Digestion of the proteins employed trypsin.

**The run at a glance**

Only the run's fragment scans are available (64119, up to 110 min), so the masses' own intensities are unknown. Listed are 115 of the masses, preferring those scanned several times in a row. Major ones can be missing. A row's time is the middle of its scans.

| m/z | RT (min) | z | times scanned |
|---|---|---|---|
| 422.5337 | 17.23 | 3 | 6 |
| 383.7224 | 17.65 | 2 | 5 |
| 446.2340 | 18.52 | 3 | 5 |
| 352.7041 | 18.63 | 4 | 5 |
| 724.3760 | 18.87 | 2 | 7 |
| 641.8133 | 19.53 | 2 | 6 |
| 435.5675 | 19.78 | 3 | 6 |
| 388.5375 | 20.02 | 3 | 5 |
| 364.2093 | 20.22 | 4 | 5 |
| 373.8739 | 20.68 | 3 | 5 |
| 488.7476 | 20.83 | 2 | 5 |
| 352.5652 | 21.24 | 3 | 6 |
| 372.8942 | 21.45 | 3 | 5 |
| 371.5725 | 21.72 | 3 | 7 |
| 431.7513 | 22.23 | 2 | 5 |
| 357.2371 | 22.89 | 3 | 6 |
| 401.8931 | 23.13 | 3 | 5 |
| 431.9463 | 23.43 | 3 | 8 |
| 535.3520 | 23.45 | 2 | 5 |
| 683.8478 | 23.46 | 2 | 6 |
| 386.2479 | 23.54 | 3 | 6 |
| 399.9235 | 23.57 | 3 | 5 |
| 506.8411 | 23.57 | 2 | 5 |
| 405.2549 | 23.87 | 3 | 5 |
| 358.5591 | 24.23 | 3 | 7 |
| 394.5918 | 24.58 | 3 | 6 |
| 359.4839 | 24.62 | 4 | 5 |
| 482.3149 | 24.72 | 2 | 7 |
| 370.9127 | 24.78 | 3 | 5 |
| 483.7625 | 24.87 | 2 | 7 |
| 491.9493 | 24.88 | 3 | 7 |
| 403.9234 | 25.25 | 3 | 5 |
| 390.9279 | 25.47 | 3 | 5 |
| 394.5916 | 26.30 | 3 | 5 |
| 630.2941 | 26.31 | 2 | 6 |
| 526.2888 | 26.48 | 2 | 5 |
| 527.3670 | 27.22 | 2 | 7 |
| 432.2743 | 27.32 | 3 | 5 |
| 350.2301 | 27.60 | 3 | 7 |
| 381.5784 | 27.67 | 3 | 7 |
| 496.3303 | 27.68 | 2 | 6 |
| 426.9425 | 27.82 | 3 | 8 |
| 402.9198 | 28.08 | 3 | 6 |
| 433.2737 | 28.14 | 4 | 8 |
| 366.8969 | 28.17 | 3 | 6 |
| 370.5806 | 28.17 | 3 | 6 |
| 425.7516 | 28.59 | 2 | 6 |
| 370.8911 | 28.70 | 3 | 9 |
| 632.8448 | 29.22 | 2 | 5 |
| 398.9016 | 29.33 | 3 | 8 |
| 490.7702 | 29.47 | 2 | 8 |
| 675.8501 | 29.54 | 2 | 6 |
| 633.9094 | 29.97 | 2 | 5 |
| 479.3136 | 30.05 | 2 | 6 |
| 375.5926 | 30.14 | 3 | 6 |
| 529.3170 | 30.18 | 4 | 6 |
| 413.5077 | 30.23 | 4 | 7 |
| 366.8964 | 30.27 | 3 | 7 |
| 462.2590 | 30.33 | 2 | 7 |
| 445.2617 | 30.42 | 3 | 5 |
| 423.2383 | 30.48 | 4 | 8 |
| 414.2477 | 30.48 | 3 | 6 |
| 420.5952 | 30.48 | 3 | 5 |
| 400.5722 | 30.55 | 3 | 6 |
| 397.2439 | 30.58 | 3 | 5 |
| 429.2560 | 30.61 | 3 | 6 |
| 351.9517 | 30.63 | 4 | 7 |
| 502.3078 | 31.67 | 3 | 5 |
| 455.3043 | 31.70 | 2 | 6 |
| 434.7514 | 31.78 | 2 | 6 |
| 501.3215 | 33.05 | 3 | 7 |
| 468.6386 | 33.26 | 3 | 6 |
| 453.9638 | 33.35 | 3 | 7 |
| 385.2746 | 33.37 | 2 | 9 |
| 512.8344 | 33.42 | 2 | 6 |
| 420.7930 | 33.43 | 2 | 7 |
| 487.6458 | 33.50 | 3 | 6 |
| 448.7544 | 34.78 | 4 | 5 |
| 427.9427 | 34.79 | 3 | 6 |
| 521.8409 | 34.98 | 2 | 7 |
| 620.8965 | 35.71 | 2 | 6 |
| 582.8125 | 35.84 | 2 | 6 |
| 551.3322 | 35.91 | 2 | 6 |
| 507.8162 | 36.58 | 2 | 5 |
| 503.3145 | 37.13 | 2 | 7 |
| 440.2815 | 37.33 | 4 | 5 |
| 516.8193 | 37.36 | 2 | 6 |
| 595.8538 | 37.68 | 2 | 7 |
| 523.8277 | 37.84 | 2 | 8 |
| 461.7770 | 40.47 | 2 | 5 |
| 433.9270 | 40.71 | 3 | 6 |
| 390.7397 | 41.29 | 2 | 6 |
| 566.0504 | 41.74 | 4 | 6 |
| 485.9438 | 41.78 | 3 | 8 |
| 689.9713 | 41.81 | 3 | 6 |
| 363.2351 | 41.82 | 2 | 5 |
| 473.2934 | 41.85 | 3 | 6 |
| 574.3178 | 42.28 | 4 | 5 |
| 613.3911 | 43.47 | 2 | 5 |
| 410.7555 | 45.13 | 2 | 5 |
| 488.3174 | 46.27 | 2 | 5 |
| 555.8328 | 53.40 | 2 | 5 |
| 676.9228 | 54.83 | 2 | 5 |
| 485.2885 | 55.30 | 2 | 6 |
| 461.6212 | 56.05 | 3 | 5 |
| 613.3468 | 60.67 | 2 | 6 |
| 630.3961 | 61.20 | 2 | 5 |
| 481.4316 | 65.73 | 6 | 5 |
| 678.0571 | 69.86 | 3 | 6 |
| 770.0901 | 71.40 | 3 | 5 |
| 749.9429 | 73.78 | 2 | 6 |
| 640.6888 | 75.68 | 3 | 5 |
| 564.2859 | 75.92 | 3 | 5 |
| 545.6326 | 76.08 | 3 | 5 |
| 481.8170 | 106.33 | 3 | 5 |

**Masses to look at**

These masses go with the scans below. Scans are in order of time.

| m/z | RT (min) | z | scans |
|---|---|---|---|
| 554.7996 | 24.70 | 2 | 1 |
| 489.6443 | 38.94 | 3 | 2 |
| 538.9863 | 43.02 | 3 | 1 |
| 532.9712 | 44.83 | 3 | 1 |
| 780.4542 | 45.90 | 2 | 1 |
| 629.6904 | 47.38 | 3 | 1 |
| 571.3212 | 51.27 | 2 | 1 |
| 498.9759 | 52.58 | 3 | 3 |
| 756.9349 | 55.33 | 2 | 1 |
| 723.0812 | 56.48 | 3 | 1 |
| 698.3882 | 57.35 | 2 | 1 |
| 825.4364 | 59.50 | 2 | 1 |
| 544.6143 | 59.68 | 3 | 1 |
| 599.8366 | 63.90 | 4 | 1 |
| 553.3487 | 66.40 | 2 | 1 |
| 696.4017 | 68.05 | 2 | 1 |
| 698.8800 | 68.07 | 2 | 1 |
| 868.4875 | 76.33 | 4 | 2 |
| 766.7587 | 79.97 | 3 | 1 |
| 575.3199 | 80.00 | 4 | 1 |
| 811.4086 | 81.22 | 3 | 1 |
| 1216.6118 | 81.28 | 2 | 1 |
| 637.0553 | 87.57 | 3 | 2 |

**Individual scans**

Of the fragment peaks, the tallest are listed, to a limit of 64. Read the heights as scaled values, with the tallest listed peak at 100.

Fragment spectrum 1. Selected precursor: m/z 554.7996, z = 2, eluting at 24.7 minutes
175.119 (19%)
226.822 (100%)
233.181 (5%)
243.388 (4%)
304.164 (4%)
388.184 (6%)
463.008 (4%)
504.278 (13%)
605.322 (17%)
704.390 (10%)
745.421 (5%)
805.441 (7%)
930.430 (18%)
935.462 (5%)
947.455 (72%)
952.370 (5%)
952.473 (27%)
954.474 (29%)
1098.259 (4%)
Annotated peaks: 175.12 [y1], 605.32 [b3], 504.28 [y4], 704.39 [b4], 805.44 [b5], 388.18 [y3-NH3], 304.16 [y2]
Match: [+304.2071]-NGEVTER
ID confidence: high

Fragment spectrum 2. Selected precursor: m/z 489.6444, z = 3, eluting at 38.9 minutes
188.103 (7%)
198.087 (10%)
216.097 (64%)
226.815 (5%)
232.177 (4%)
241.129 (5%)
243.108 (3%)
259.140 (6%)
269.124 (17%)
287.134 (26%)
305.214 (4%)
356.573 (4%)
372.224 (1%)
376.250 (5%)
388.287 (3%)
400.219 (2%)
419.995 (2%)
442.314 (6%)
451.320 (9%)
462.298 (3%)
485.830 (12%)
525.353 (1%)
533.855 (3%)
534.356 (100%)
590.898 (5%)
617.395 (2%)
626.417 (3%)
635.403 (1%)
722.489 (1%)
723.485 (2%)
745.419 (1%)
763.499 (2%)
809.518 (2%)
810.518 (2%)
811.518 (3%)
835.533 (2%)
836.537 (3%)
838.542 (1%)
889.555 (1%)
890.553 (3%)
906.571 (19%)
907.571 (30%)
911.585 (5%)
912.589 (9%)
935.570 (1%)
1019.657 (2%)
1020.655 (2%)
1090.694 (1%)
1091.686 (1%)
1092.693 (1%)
Annotated peaks: 534.36 [y4²⁺], 216.10 [b2], 287.13 [b3], 269.12 [b3-H2O], 485.83 [y3²⁺], 198.09 [b2-H2O], 451.32 [y1], 188.10 [a2], 442.31 [y2²⁺], 259.14 [a3], 590.90 [y5²⁺], 305.21 [cleaved tag], 626.42 [y6²⁺], 400.22 [b4], 617.40 [internal-PSK[+304.2071]], 525.35 [y4-H2O²⁺], 372.22 [a4]
Match: NTAIPSK[+304.2071]K[+304.2071]
ID confidence: high

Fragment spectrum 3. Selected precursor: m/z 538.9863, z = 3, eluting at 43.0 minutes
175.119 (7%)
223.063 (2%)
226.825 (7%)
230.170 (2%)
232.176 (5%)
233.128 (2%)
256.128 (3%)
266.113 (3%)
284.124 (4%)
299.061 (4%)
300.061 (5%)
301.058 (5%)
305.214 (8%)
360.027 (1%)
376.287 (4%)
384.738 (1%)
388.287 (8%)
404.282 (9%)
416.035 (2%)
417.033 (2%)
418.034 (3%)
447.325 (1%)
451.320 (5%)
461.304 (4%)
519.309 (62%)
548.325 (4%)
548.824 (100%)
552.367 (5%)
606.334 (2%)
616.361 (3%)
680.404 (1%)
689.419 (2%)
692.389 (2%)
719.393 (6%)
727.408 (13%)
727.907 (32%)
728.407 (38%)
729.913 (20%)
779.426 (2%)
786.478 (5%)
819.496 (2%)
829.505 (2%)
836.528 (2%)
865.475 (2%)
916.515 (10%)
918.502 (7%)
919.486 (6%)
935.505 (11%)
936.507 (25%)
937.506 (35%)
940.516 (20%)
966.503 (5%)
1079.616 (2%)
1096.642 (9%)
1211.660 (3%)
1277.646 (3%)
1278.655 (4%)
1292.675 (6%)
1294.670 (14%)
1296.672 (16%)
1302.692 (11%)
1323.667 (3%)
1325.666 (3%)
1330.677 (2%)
Annotated peaks: 548.82 [y6²⁺], 519.31 [b2], 1096.64 [y6], 404.28 [b1], 305.21 [cleaved tag], 175.12 [y1], 376.29 [a1], 1211.66 [y7], 616.36 [b3], 779.43 [b4], 819.50 [y4-NH3], 606.33 [y7²⁺], 1079.62 [y6-NH3], 836.53 [y4]
Match: [+304.2071]-VDPYTQK[+304.2071]R
ID confidence: high

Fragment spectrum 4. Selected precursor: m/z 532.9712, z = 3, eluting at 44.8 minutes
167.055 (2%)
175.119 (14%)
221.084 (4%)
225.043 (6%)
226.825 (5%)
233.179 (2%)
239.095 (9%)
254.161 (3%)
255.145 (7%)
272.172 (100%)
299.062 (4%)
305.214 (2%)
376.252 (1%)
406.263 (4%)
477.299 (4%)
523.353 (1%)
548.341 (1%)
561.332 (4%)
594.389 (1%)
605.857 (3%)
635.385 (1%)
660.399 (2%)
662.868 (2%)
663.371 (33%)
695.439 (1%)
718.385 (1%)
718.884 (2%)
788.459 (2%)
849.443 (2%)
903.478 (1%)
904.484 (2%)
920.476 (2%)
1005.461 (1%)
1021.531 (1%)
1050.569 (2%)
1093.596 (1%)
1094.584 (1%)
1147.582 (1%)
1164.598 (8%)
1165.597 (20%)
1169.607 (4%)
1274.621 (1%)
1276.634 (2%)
Annotated peaks: 272.17 [y2], 175.12 [y1], 255.15 [y2-NH3], 406.26 [b1], 477.30 [b2], 605.86 [b5²⁺], 254.16 [y2-H2O], 305.21 [cleaved tag], 849.44 [internal-WK[+304.2071]DD], 548.34 [b4²⁺], 635.39 [a3]
Match: [+304.2071]-TAWK[+304.2071]DDPR
ID confidence: high

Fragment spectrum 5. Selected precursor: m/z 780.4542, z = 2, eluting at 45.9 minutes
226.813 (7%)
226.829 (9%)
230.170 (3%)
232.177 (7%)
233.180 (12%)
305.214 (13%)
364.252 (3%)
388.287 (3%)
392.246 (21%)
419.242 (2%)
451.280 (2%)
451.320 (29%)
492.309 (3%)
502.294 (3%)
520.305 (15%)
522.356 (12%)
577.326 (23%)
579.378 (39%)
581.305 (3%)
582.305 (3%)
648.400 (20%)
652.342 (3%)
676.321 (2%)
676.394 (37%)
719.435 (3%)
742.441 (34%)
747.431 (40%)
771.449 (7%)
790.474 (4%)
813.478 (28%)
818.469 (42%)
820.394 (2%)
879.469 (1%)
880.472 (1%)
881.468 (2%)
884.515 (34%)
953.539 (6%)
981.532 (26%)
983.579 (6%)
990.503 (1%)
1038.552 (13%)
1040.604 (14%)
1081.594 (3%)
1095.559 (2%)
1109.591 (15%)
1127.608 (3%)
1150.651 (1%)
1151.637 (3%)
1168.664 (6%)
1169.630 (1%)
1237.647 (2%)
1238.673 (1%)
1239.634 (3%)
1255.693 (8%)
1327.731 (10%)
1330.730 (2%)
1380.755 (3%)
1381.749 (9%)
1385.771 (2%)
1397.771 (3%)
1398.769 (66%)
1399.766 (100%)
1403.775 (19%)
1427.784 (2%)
Annotated peaks: 818.47 [b6], 747.43 [b5], 579.38 [y3], 676.39 [b4], 884.52 [y6], 742.44 [y4], 451.32 [y1], 813.48 [y5], 981.53 [b7], 577.33 [b3], 392.25 [b1], 648.40 [a4], 1109.59 [b9], 520.31 [b2], 1040.60 [y8], 1038.55 [b8], 305.21 [cleaved tag], 522.36 [y2], 771.45 [p-H2O²⁺], 1168.66 [y9], 953.54 [a7], 983.58 [y7], 790.47 [a6], 502.29 [b2-H2O], 492.31 [a2], 1151.64 [y9-NH3], 364.25 [a1], 1081.59 [a9], 719.44 [a5]
Match: [+304.2071]-SQGVAAYGAK[+304.2071]
ID confidence: high

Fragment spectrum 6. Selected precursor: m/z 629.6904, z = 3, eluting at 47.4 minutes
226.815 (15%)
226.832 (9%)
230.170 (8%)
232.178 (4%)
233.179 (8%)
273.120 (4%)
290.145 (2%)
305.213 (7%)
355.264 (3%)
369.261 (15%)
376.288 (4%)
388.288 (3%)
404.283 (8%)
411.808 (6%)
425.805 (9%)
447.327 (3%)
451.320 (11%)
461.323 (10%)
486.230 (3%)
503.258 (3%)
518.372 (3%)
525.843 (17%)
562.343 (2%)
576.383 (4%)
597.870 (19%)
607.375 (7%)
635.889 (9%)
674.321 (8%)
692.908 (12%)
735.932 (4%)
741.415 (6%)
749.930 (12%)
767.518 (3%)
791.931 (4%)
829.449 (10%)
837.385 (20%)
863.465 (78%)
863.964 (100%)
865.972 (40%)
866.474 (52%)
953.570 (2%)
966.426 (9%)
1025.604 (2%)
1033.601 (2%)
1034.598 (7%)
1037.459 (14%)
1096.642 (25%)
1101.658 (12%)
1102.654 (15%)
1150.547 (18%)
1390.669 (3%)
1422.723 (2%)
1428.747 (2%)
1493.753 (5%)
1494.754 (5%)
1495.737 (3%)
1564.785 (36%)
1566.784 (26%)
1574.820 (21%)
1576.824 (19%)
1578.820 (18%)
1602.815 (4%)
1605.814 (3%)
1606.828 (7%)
Annotated peaks: 837.39 [y7], 1150.55 [y10], 525.84 [b4²⁺], 369.26 [b1²⁺], 1037.46 [y9], 692.91 [b7²⁺], 749.93 [b8²⁺], 461.32 [b3²⁺], 425.81 [b2²⁺], 966.43 [y8], 635.89 [b6²⁺], 674.32 [y6], 305.21 [cleaved tag], 607.38 [b5²⁺], 741.42 [b8-NH3²⁺], 273.12 [y2-NH3], 486.23 [y4-NH3], 503.26 [y4], 290.15 [y2]
Match: [+304.2071]-K[+304.2071]LAEYGNNVDR
ID confidence: high

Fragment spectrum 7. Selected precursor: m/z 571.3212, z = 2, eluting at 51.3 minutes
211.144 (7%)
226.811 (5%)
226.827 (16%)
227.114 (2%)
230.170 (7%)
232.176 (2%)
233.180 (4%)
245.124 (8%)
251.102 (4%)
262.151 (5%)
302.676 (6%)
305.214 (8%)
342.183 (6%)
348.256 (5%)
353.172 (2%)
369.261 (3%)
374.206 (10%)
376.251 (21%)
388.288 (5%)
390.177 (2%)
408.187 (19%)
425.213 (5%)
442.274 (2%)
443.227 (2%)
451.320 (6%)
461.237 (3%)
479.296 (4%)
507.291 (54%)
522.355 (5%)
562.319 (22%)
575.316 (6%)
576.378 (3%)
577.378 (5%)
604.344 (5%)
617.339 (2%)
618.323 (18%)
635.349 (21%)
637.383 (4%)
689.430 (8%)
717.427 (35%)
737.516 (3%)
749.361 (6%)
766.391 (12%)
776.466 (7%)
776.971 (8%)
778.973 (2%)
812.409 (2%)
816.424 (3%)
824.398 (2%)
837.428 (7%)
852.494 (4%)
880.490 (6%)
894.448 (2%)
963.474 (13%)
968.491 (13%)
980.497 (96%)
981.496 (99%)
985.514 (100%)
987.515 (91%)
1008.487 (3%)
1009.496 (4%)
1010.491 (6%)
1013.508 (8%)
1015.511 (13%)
Annotated peaks: 507.29 [b2], 717.43 [b4], 562.32 [p-H2O²⁺], 635.35 [y5], 376.25 [b1], 408.19 [y3-NH3], 618.32 [y5-NH3], 766.39 [y6], 374.21 [internal-PIY], 245.12 [y2-NH3], 689.43 [a4], 305.21 [cleaved tag], 880.49 [b5], 749.36 [y6-NH3], 342.18 [internal-MPI], 262.15 [y2], 425.21 [y3], 604.34 [b3], 348.26 [a1], 479.30 [a2], 852.49 [a5], 461.24 [internal-PIYS], 617.34 [y5-H2O]
Match: [+304.2071]-AMPIYSR
ID confidence: high

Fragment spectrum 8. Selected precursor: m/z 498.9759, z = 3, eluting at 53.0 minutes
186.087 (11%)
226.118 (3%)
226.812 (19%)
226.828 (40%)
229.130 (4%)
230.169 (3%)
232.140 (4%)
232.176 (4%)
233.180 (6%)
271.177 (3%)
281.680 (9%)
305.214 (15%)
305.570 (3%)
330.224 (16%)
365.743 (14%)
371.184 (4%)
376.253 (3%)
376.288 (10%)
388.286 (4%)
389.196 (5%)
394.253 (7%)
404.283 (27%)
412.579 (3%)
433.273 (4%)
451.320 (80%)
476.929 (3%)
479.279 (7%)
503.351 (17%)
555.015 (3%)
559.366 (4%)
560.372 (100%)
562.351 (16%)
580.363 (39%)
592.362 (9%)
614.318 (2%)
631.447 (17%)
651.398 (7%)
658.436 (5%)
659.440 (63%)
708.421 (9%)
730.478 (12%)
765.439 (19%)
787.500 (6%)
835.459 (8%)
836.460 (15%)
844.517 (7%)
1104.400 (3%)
Annotated peaks: 560.37 [b3], 451.32 [y1], 659.44 [b4], 580.36 [y2], 404.28 [b1], 765.44 [y5], 631.45 [a4], 503.35 [b2], 562.35 [y2-H2O], 305.21 [cleaved tag], 730.48 [b5], 186.09 [internal-AGG], 376.29 [a1], 708.42 [y4], 281.68 [y2-H2O²⁺], 651.40 [y3], 844.52 [b7], 787.50 [b6]
Match: [+304.2071]-VVGVAGGAEK[+304.2071]
ID confidence: high

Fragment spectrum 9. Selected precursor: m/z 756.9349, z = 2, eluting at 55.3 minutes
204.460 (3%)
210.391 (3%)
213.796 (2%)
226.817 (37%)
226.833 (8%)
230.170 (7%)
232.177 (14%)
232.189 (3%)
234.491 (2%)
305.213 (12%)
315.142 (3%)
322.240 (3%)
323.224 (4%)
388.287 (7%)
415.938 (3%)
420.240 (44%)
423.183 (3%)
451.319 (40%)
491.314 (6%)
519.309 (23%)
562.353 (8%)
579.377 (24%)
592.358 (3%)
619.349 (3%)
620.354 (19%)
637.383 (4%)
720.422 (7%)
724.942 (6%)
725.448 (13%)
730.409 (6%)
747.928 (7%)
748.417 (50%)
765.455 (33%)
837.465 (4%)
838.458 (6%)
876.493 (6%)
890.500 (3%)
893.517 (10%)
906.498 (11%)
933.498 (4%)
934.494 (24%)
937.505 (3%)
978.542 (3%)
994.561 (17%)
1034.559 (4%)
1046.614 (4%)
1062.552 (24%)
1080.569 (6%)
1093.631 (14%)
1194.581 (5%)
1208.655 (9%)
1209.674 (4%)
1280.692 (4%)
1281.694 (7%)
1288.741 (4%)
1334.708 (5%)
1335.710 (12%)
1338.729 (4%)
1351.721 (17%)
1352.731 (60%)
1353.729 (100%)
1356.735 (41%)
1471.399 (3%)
Annotated peaks: 748.42 [b4], 420.24 [b1], 451.32 [y1], 765.46 [y3], 934.49 [b5], 579.38 [y2], 1062.55 [b6], 519.31 [b2], 620.35 [b3], 994.56 [y5], 1093.63 [y6], 305.21 [cleaved tag], 906.50 [a5], 893.52 [y4], 562.35 [y2-NH3], 747.93 [p-H2O²⁺], 720.42 [a4], 730.41 [b4-H2O], 491.31 [a2], 876.49 [y4-NH3], 1034.56 [a6], 315.14 [internal-QW], 592.36 [a3]
Match: [+304.2071]-DVTQWQK[+304.2071]
ID confidence: high

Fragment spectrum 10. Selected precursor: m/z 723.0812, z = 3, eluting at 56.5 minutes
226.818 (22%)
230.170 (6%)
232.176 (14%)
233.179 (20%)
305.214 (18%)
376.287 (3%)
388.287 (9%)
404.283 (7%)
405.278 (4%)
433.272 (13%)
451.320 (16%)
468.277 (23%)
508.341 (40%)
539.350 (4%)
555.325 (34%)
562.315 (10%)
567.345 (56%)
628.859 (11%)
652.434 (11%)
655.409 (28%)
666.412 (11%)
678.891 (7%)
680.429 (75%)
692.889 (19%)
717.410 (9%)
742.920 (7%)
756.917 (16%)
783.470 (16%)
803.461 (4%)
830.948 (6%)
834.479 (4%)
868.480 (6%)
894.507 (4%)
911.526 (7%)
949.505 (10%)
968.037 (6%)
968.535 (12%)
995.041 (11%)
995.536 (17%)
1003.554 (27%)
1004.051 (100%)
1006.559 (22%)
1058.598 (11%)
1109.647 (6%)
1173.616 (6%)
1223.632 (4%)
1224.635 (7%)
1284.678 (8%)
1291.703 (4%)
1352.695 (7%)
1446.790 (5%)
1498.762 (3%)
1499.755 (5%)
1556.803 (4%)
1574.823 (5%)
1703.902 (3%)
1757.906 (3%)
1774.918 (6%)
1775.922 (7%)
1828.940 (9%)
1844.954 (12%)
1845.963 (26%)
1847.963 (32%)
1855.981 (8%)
Annotated peaks: 508.34 [y2], 555.33 [b4²⁺], 655.41 [y3], 692.89 [b6²⁺], 305.21 [cleaved tag], 783.47 [y4], 451.32 [y1], 756.92 [b7²⁺], 433.27 [b1], 628.86 [b5²⁺], 1058.60 [y6], 562.32 [b2], 717.41 [p-NH3³⁺], 911.53 [y5], 1173.62 [y7], 1109.65 [b4], 894.51 [y5-NH3], 803.46 [y8²⁺], 405.28 [a1]
Match: [+304.2071]-QEK[+304.2071]DFQQFGK[+304.2071]
ID confidence: high

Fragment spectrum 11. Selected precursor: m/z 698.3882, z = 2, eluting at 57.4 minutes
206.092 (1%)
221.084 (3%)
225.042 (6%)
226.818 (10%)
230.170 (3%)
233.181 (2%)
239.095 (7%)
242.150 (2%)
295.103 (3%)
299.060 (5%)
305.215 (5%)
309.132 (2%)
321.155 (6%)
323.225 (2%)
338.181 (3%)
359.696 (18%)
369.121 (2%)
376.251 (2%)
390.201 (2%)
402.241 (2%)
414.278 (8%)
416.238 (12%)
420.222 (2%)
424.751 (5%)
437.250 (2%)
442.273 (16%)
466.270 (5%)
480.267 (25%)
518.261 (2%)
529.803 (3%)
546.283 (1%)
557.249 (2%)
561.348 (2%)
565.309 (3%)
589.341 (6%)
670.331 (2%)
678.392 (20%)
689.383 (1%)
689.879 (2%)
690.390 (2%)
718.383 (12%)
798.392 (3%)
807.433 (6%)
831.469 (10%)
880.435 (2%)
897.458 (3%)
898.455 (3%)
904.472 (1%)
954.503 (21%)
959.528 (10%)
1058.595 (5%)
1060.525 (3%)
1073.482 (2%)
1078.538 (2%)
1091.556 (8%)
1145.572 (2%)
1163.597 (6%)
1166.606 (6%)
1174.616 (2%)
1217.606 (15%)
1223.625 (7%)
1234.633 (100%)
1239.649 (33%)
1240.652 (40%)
Annotated peaks: 480.27 [b5²⁺], 954.50 [y7], 678.39 [y5], 442.27 [b1], 718.38 [b3], 416.24 [b4²⁺], 831.47 [b4], 959.53 [b5], 414.28 [a1], 321.16 [y2-NH3], 589.34 [b2], 807.43 [y6], 305.22 [cleaved tag], 1058.60 [b6], 338.18 [y2], 529.80 [b6²⁺], 565.31 [y4], 437.25 [y3], 420.22 [y3-NH3], 518.26 [internal-FELQ], 689.88 [p-NH3²⁺], 390.20 [internal-FEL], 561.35 [a2], 690.39 [a3], 689.38 [p-H2O²⁺]
Match: [+304.2071]-HFELQVYR
ID confidence: high

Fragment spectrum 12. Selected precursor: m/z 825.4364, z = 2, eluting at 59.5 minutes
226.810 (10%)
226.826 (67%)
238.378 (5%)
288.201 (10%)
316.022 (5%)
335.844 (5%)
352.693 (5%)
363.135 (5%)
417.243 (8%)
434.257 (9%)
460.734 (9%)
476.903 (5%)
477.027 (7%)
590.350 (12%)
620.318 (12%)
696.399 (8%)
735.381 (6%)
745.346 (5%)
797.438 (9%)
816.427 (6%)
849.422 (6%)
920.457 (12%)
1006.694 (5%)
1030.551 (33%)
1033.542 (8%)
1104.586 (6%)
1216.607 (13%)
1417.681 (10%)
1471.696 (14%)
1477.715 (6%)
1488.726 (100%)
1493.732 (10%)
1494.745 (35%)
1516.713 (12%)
Annotated peaks: 1030.55 [y9], 1216.61 [y11], 620.32 [b3], 920.46 [b6], 434.26 [b1], 1033.54 [b7], 417.24 [y3], 1104.59 [b8], 849.42 [b5], 816.43 [p-H2O²⁺]
Match: [+304.2071]-EADTQAIAELER
ID confidence: high

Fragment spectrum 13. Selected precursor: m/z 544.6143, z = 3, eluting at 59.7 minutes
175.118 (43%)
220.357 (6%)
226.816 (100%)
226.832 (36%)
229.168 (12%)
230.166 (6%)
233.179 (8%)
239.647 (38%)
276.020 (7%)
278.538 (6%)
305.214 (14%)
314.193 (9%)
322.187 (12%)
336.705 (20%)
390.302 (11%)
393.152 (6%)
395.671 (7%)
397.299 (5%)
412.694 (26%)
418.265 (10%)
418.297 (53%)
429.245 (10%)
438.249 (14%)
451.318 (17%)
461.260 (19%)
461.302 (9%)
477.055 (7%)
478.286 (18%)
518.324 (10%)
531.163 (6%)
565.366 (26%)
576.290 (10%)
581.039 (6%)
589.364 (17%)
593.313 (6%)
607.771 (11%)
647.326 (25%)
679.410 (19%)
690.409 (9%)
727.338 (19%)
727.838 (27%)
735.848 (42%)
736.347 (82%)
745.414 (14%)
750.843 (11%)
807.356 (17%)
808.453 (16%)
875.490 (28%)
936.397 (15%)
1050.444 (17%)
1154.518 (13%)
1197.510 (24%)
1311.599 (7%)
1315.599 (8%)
Annotated peaks: 418.30 [b1], 175.12 [y1], 239.65 [y3²⁺], 565.37 [b2], 412.69 [y6²⁺], 647.33 [y5-NH3], 1197.51 [y9-NH3], 461.26 [y3-NH3], 679.41 [b3], 478.29 [y3], 807.36 [y6-NH3], 1050.44 [y8-NH3], 808.45 [b4], 936.40 [y7-NH3], 305.21 [cleaved tag], 390.30 [a1], 607.77 [y9²⁺], 576.29 [y4-NH3], 314.19 [y2-NH3], 593.31 [y4]
Match: [+304.2071]-LFNEC[+57.0215]ADFRR
ID confidence: high

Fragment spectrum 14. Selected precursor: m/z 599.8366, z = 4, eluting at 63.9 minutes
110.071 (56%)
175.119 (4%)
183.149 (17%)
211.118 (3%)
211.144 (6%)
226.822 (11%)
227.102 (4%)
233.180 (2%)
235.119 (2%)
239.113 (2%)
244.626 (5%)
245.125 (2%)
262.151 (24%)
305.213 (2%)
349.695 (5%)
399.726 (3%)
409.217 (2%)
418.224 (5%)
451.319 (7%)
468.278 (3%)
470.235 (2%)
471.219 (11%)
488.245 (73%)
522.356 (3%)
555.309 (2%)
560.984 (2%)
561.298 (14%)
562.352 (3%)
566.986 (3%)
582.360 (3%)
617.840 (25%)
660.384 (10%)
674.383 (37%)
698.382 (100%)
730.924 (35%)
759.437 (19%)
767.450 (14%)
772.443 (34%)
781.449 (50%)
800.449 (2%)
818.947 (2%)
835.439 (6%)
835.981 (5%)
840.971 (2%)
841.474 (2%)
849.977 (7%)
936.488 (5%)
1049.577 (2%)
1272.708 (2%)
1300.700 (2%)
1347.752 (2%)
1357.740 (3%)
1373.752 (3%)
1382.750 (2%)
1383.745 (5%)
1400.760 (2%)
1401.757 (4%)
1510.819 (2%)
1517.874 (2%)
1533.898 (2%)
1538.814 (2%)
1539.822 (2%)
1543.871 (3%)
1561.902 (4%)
Annotated peaks: 698.38 [y6], 488.25 [y4], 110.07 [immonium H], 781.45 [b11²⁺], 674.38 [b9²⁺], 730.92 [b10²⁺], 772.44 [b11-H2O²⁺], 617.84 [b8²⁺], 262.15 [y2], 183.15 [internal-PL-CO], 561.30 [b7²⁺], 471.22 [y4-NH3], 849.98 [b12²⁺], 835.44 [y7], 211.14 [internal-PL], 936.49 [y8], 418.22 [y7²⁺], 349.70 [y6²⁺], 244.63 [y4²⁺], 227.10 [internal-PE], 175.12 [y1], 1561.90 [b11], 468.28 [b1], 399.73 [b4²⁺], 566.99 [b12³⁺], 211.12 [internal-TH-CO], 1543.87 [b11-H2O], 245.13 [y2-NH3], 841.47 [b12-H2O²⁺ isotope], 239.11 [internal-TH], 1347.75 [b9], 1533.90 [a11], 1049.58 [y9], 840.97 [b12-H2O²⁺], 555.31 [b2], 470.24 [y4-H2O], 235.12 [internal-HP], 305.21 [cleaved tag], 409.22 [y7-H2O²⁺]
Match: [+304.2071]-YSSRPPEILLTHPLPESR
ID confidence: high

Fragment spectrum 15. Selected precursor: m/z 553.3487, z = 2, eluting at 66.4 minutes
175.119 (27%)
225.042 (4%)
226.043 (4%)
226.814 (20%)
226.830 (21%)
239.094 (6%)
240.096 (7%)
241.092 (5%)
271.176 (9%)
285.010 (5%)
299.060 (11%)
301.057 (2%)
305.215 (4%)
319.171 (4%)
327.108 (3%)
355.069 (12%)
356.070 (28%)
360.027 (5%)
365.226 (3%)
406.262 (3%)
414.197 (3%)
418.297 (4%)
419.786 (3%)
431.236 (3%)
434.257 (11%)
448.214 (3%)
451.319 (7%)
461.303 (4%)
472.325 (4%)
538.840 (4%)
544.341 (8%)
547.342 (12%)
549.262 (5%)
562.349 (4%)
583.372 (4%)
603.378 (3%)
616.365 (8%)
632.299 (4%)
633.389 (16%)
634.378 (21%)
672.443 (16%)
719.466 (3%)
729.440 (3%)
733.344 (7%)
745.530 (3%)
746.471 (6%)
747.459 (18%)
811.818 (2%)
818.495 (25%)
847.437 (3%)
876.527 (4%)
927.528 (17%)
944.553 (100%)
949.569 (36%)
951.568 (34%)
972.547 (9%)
Annotated peaks: 175.12 [y1], 818.50 [b5], 634.38 [b3], 747.46 [b4], 672.44 [y6], 547.34 [b2], 434.26 [b1], 271.18 [y2-NH3], 544.34 [p-H2O²⁺], 616.37 [b3-H2O], 305.22 [cleaved tag], 472.33 [y4], 729.44 [b4-H2O], 719.47 [a4], 406.26 [a1]
Match: [+304.2071]-ELSLALR
ID confidence: fairly high
Likely also present: [+304.2071]-GVTAIITM[+15.9949]TESGR/3 at m/z 552.64, with 319.17 [y3], 448.21 [y4], 461.30 [b2], 549.26 [y5], 562.35 [b3], 633.39 [b4], 746.47 [b5]

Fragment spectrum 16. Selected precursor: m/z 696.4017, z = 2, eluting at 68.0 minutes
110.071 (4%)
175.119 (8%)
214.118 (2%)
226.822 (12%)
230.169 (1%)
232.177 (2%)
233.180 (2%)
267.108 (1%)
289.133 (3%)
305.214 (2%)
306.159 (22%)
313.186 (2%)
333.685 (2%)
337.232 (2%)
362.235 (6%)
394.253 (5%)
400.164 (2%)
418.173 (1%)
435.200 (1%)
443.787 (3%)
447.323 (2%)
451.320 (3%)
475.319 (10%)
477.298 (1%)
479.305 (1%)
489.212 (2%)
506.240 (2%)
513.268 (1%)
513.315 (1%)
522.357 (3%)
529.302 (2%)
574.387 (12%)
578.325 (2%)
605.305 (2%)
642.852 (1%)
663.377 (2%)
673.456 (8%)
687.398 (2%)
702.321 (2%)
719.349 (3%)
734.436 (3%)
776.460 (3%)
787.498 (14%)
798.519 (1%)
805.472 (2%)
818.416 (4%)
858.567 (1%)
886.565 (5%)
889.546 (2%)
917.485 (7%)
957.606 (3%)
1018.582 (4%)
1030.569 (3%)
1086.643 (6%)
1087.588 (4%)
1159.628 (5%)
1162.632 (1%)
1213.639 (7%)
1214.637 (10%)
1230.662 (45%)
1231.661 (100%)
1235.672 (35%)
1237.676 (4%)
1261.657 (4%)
Annotated peaks: 306.16 [y2], 787.50 [b5], 574.39 [b3], 475.32 [b2], 175.12 [y1], 673.46 [b4], 917.49 [y8], 362.24 [b1], 1086.64 [b8], 886.57 [b6], 818.42 [y7], 957.61 [b7], 289.13 [y2-NH3], 719.35 [y6], 1030.57 [y9], 447.32 [a2], 605.31 [y5], 702.32 [y6-NH3], 305.21 [cleaved tag], 506.24 [y4], 313.19 [internal-VVN], 687.40 [p-H2O²⁺], 489.21 [y4-NH3], 858.57 [a6], 435.20 [y3], 418.17 [y3-NH3]
Match: [+304.2071]-GIVVNVAEMR
ID confidence: high
Likely also present: [+304.2071]-TAWLLEHEAPDAK[+304.2071]/3 at m/z 697.06, with 451.32 [y1], 477.30 [b2], 522.36 [y2], 663.38 [b3], 734.44 [y4], 776.46 [b4], 805.47 [y5], 889.55 [b5], 1018.58 [b6]

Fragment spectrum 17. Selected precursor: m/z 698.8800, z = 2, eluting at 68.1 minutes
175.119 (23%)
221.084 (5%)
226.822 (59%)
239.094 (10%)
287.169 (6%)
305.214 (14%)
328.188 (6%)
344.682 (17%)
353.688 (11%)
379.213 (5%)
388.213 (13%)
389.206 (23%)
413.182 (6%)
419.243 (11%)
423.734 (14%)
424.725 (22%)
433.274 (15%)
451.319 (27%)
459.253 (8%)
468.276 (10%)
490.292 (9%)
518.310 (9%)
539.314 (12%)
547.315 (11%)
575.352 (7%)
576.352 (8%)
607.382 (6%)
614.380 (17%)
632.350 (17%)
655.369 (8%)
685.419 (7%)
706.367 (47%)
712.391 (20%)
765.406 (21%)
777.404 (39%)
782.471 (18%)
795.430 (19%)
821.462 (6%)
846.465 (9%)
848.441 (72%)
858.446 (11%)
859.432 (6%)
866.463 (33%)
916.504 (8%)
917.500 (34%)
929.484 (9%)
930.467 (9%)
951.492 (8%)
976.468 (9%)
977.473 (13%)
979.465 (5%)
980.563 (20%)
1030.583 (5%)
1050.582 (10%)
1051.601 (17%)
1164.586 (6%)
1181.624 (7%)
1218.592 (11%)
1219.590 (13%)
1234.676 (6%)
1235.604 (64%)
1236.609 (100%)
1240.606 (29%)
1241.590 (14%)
Annotated peaks: 175.12 [y1], 765.41 [b4], 632.35 [y5], 305.21 [cleaved tag], 539.31 [b2], 858.45 [y7], 468.28 [b1], 929.48 [y8], 951.49 [b5]
Match: [+304.2071]-YAPEWLASR
ID confidence: fairly high
Likely also present: [+304.2071]-QGTDAAMALAM[+15.9949]GHVMLR/3 at m/z 698.36, with 419.24 [y3], 490.29 [b2], 518.31 [y4], 655.37 [y5], 706.37 [b4], 712.39 [y6], 777.40 [b5], 848.44 [b6], 859.43 [y7], 930.47 [y8]

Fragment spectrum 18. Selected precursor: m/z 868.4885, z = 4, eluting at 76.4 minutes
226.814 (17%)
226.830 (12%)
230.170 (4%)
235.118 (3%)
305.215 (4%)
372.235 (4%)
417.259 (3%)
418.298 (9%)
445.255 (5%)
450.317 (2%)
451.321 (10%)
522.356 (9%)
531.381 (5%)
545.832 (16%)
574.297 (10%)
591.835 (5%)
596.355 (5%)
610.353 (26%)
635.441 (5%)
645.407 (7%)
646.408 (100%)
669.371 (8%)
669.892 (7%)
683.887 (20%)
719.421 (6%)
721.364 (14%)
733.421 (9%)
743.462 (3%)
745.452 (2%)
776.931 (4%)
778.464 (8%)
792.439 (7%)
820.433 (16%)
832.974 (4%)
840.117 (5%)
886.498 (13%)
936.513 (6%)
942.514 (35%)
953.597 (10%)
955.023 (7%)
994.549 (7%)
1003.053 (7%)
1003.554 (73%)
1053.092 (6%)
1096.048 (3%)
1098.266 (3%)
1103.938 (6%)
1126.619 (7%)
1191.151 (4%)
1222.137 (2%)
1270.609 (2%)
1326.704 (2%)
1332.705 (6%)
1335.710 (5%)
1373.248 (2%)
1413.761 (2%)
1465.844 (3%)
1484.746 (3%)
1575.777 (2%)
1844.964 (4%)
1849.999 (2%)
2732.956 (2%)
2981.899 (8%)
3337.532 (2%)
Annotated peaks: 646.41 [b3], 1003.55 [y12²⁺], 942.51 [y19³⁺], 610.35 [b8²⁺], 683.89 [b9²⁺], 545.83 [b7²⁺], 721.36 [internal-PPLHEF], 886.50 [y10²⁺], 451.32 [y1], 953.60 [b6], 574.30 [internal-PPLHE], 733.42 [b10²⁺], 418.30 [b1], 522.36 [y2], 778.46 [y8²⁺], 669.37 [y12³⁺], 955.02 [y11²⁺], 1126.62 [y14²⁺], 792.44 [internal-EETK[+304.2071]], 994.55 [y12-H2O²⁺], 1053.09 [y13²⁺], 445.26 [internal-PPLH], 635.44 [y3], 531.38 [b2], 840.12 [y16³⁺], 305.22 [cleaved tag], 1191.15 [y15²⁺], 1465.84 [b10], 235.12 [internal-PH], 743.46 [b4]
Match: [+304.2071]-LLDPPLHEFVPHTDEETK[+304.2071]ELAK[+304.2071]
ID confidence: high

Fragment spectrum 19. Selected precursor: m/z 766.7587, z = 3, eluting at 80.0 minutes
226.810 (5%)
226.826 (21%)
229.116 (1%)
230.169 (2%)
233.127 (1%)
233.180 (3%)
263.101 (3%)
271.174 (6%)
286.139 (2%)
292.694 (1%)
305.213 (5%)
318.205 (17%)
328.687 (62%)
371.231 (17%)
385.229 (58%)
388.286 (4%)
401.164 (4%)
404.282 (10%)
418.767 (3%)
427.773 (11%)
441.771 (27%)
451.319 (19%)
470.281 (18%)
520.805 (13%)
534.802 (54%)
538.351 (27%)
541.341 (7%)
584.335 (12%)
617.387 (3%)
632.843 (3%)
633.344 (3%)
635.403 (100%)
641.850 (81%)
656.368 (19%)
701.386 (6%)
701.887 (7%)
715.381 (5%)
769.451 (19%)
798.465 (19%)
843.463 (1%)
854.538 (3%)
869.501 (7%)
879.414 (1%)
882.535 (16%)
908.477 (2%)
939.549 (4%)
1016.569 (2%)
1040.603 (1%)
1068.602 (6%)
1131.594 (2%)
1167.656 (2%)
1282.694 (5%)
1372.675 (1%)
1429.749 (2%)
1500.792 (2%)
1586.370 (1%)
Annotated peaks: 635.40 [y3], 641.85 [b9²⁺], 328.69 [b3²⁺], 385.23 [b4²⁺], 534.80 [b7²⁺], 441.77 [b5²⁺], 538.35 [y2], 656.37 [b3], 798.47 [y4], 769.45 [b4], 451.32 [y1], 470.28 [b6²⁺], 318.21 [y3²⁺], 882.54 [b5], 584.34 [b8²⁺], 404.28 [b1], 541.34 [b2], 869.50 [y5], 1068.60 [b7], 271.17 [b2²⁺], 715.38 [b10²⁺], 1282.69 [b9], 305.21 [cleaved tag], 939.55 [b6], 401.16 [internal-GEVD], 633.34 [b9-H2O²⁺ isotope], 617.39 [y3-H2O], 632.84 [b9-H2O²⁺], 854.54 [a5], 263.10 [internal-DF], 1131.59 [y7], 1500.79 [b11], 286.14 [internal-GEV], 1429.75 [b10], 1016.57 [y6], 1167.66 [b8], 1040.60 [a7], 229.12 [internal-DL]
Match: [+304.2071]-VHDLIGEVDFAYPSK[+304.2071]
ID confidence: high

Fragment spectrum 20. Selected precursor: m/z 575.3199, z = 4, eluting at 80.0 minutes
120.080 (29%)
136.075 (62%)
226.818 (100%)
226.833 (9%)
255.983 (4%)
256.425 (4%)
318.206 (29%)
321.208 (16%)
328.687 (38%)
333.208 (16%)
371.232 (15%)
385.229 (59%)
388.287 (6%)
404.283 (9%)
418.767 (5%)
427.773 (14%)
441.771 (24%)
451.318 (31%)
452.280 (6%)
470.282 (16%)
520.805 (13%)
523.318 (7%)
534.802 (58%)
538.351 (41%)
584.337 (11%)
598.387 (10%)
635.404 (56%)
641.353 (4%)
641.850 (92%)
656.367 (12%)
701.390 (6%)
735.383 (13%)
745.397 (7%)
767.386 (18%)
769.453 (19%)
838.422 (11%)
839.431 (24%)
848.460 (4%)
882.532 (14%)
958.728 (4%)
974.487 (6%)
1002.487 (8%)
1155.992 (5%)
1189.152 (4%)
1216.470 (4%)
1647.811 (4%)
Same neutral mass as scan 19, in a different charge state and at about the same time. The peaks in common include that scan's b6²⁺, b7²⁺, b8²⁺, b9²⁺, y1, y2, y3 and y3²⁺.
Annotated peaks: 641.85 [b9²⁺], 136.08 [immonium Y], 385.23 [b4²⁺], 534.80 [b7²⁺], 635.40 [y3], 538.35 [y2], 328.69 [b3²⁺], 451.32 [y1], 318.21 [y3²⁺], 120.08 [immonium F], 441.77 [b5²⁺], 769.45 [b4], 470.28 [b6²⁺], 882.53 [b5], 656.37 [b3], 584.34 [b8²⁺], 404.28 [b1]
Match: [+304.2071]-VHDLIGEVDFAYPSK[+304.2071]
ID confidence: high

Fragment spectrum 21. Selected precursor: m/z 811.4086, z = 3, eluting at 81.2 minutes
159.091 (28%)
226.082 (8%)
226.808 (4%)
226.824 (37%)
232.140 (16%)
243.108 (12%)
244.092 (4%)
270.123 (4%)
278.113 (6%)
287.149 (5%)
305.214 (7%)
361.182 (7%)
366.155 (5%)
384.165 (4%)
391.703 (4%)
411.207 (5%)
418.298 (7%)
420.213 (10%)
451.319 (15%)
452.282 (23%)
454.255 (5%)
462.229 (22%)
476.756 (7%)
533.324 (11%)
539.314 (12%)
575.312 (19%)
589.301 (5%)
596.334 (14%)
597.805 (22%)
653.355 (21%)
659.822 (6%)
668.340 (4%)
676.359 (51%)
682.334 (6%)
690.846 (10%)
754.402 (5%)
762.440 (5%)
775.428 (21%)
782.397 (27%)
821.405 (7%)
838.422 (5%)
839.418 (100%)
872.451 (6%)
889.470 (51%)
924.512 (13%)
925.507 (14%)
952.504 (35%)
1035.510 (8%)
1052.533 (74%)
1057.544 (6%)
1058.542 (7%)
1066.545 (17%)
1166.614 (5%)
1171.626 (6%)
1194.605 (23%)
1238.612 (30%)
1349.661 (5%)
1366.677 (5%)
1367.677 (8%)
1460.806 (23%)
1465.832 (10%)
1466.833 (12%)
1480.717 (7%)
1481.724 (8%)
Annotated peaks: 839.42 [b6], 1052.53 [y9], 889.47 [y8], 676.36 [y6], 952.50 [b7], 1238.61 [y10], 159.09 [immonium W], 782.40 [b5], 452.28 [b1], 1194.61 [b9], 462.23 [y4], 775.43 [y7], 653.36 [b4], 575.31 [y5], 1066.55 [b8], 232.14 [y2], 596.33 [b3], 925.51 [a7 isotope], 924.51 [a7], 539.31 [b2], 243.11 [internal-NQ], 226.08 [internal-GGE-H2O], 1481.72 [y12 isotope], 1035.51 [y9-NH3], 1367.68 [y11 isotope], 305.21 [cleaved tag], 821.41 [b6-H2O], 361.18 [y3], 1480.72 [y12], 278.11 [internal-YN], 872.45 [y8-NH3], 1166.61 [a9], 1366.68 [y11], 754.40 [a5], 244.09 [internal-GGE]
Match: [+304.2071]-FSGGEGINQWYNVTLTEGR
ID confidence: high

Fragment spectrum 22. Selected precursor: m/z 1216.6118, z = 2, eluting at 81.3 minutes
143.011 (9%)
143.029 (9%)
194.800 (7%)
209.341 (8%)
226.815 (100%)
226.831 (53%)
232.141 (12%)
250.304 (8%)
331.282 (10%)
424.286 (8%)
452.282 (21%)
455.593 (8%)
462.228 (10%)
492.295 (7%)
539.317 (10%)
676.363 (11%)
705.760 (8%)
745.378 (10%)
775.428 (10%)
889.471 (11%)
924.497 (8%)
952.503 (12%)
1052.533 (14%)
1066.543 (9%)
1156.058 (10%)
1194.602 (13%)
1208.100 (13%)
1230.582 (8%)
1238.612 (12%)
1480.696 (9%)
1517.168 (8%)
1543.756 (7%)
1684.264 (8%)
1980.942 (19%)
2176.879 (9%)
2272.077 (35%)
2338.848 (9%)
The same neutral mass as scan 21, in a different charge state and at about the same time. Shared peaks include that scan's y2, y4, y6, y7, y8, y9, y10 and y12.
Annotated peaks: 452.28 [b1], 1980.94 [y18], 1052.53 [y9], 1194.60 [b9], 1208.10 [p-NH3²⁺], 1238.61 [y10], 232.14 [y2], 952.50 [b7], 676.36 [y6], 889.47 [y8], 462.23 [y4], 539.32 [b2], 775.43 [y7], 1066.54 [b8], 1480.70 [y12], 424.29 [a1], 1543.76 [b11]
Match: [+304.2071]-FSGGEGINQWYNVTLTEGR
ID confidence: high

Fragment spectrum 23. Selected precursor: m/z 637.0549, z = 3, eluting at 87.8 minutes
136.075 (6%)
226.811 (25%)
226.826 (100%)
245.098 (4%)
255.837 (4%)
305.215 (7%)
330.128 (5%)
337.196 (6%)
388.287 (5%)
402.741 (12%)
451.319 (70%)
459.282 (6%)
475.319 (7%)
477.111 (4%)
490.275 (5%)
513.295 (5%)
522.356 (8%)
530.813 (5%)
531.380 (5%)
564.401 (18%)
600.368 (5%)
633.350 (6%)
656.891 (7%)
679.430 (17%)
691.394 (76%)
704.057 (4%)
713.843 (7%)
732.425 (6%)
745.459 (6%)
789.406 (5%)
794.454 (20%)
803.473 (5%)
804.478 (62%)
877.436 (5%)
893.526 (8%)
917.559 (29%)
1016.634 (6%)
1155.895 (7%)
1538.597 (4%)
Annotated peaks: 691.39 [b4], 451.32 [y1], 804.48 [b5], 917.56 [b6], 794.45 [y4], 564.40 [y2], 679.43 [y3], 893.53 [y5], 475.32 [b2], 305.22 [cleaved tag], 1016.63 [b7], 330.13 [internal-VDN[+0.9840]]
Match: [+304.2071]-GITDILVVDN[+0.9840]LK[+304.2071]
ID confidence: high

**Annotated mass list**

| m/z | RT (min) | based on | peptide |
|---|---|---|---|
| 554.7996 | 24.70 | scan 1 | [+304.2071]-NGEVTER |
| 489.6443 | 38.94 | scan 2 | NTAIPSK[+304.2071]K[+304.2071] |
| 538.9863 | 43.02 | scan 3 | [+304.2071]-VDPYTQK[+304.2071]R |
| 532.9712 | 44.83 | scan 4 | [+304.2071]-TAWK[+304.2071]DDPR |
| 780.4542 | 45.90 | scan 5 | [+304.2071]-SQGVAAYGAK[+304.2071] |
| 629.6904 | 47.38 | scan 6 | [+304.2071]-K[+304.2071]LAEYGNNVDR |
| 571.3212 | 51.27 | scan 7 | [+304.2071]-AMPIYSR |
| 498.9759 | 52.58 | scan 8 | [+304.2071]-VVGVAGGAEK[+304.2071] |
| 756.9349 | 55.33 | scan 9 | [+304.2071]-DVTQWQK[+304.2071] |
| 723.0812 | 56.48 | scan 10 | [+304.2071]-QEK[+304.2071]DFQQFGK[+304.2071] |
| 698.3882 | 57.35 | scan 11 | [+304.2071]-HFELQVYR |
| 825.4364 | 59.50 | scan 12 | [+304.2071]-EADTQAIAELER |
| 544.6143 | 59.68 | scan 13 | [+304.2071]-LFNEC[+57.0215]ADFRR |
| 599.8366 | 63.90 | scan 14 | [+304.2071]-YSSRPPEILLTHPLPESR |
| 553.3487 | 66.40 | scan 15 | [+304.2071]-ELSLALR |
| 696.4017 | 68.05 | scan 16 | [+304.2071]-GIVVNVAEMR |
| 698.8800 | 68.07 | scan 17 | [+304.2071]-YAPEWLASR |
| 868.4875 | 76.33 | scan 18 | [+304.2071]-LLDPPLHEFVPHTDEETK[+304.2071]ELAK[+304.2071] |
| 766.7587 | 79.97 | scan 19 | [+304.2071]-VHDLIGEVDFAYPSK[+304.2071] |
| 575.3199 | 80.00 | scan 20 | [+304.2071]-VHDLIGEVDFAYPSK[+304.2071] |
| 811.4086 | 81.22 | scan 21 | [+304.2071]-FSGGEGINQWYNVTLTEGR |
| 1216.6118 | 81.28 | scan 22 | [+304.2071]-FSGGEGINQWYNVTLTEGR |
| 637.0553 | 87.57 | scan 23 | [+304.2071]-GITDILVVDN[+0.9840]LK[+304.2071] |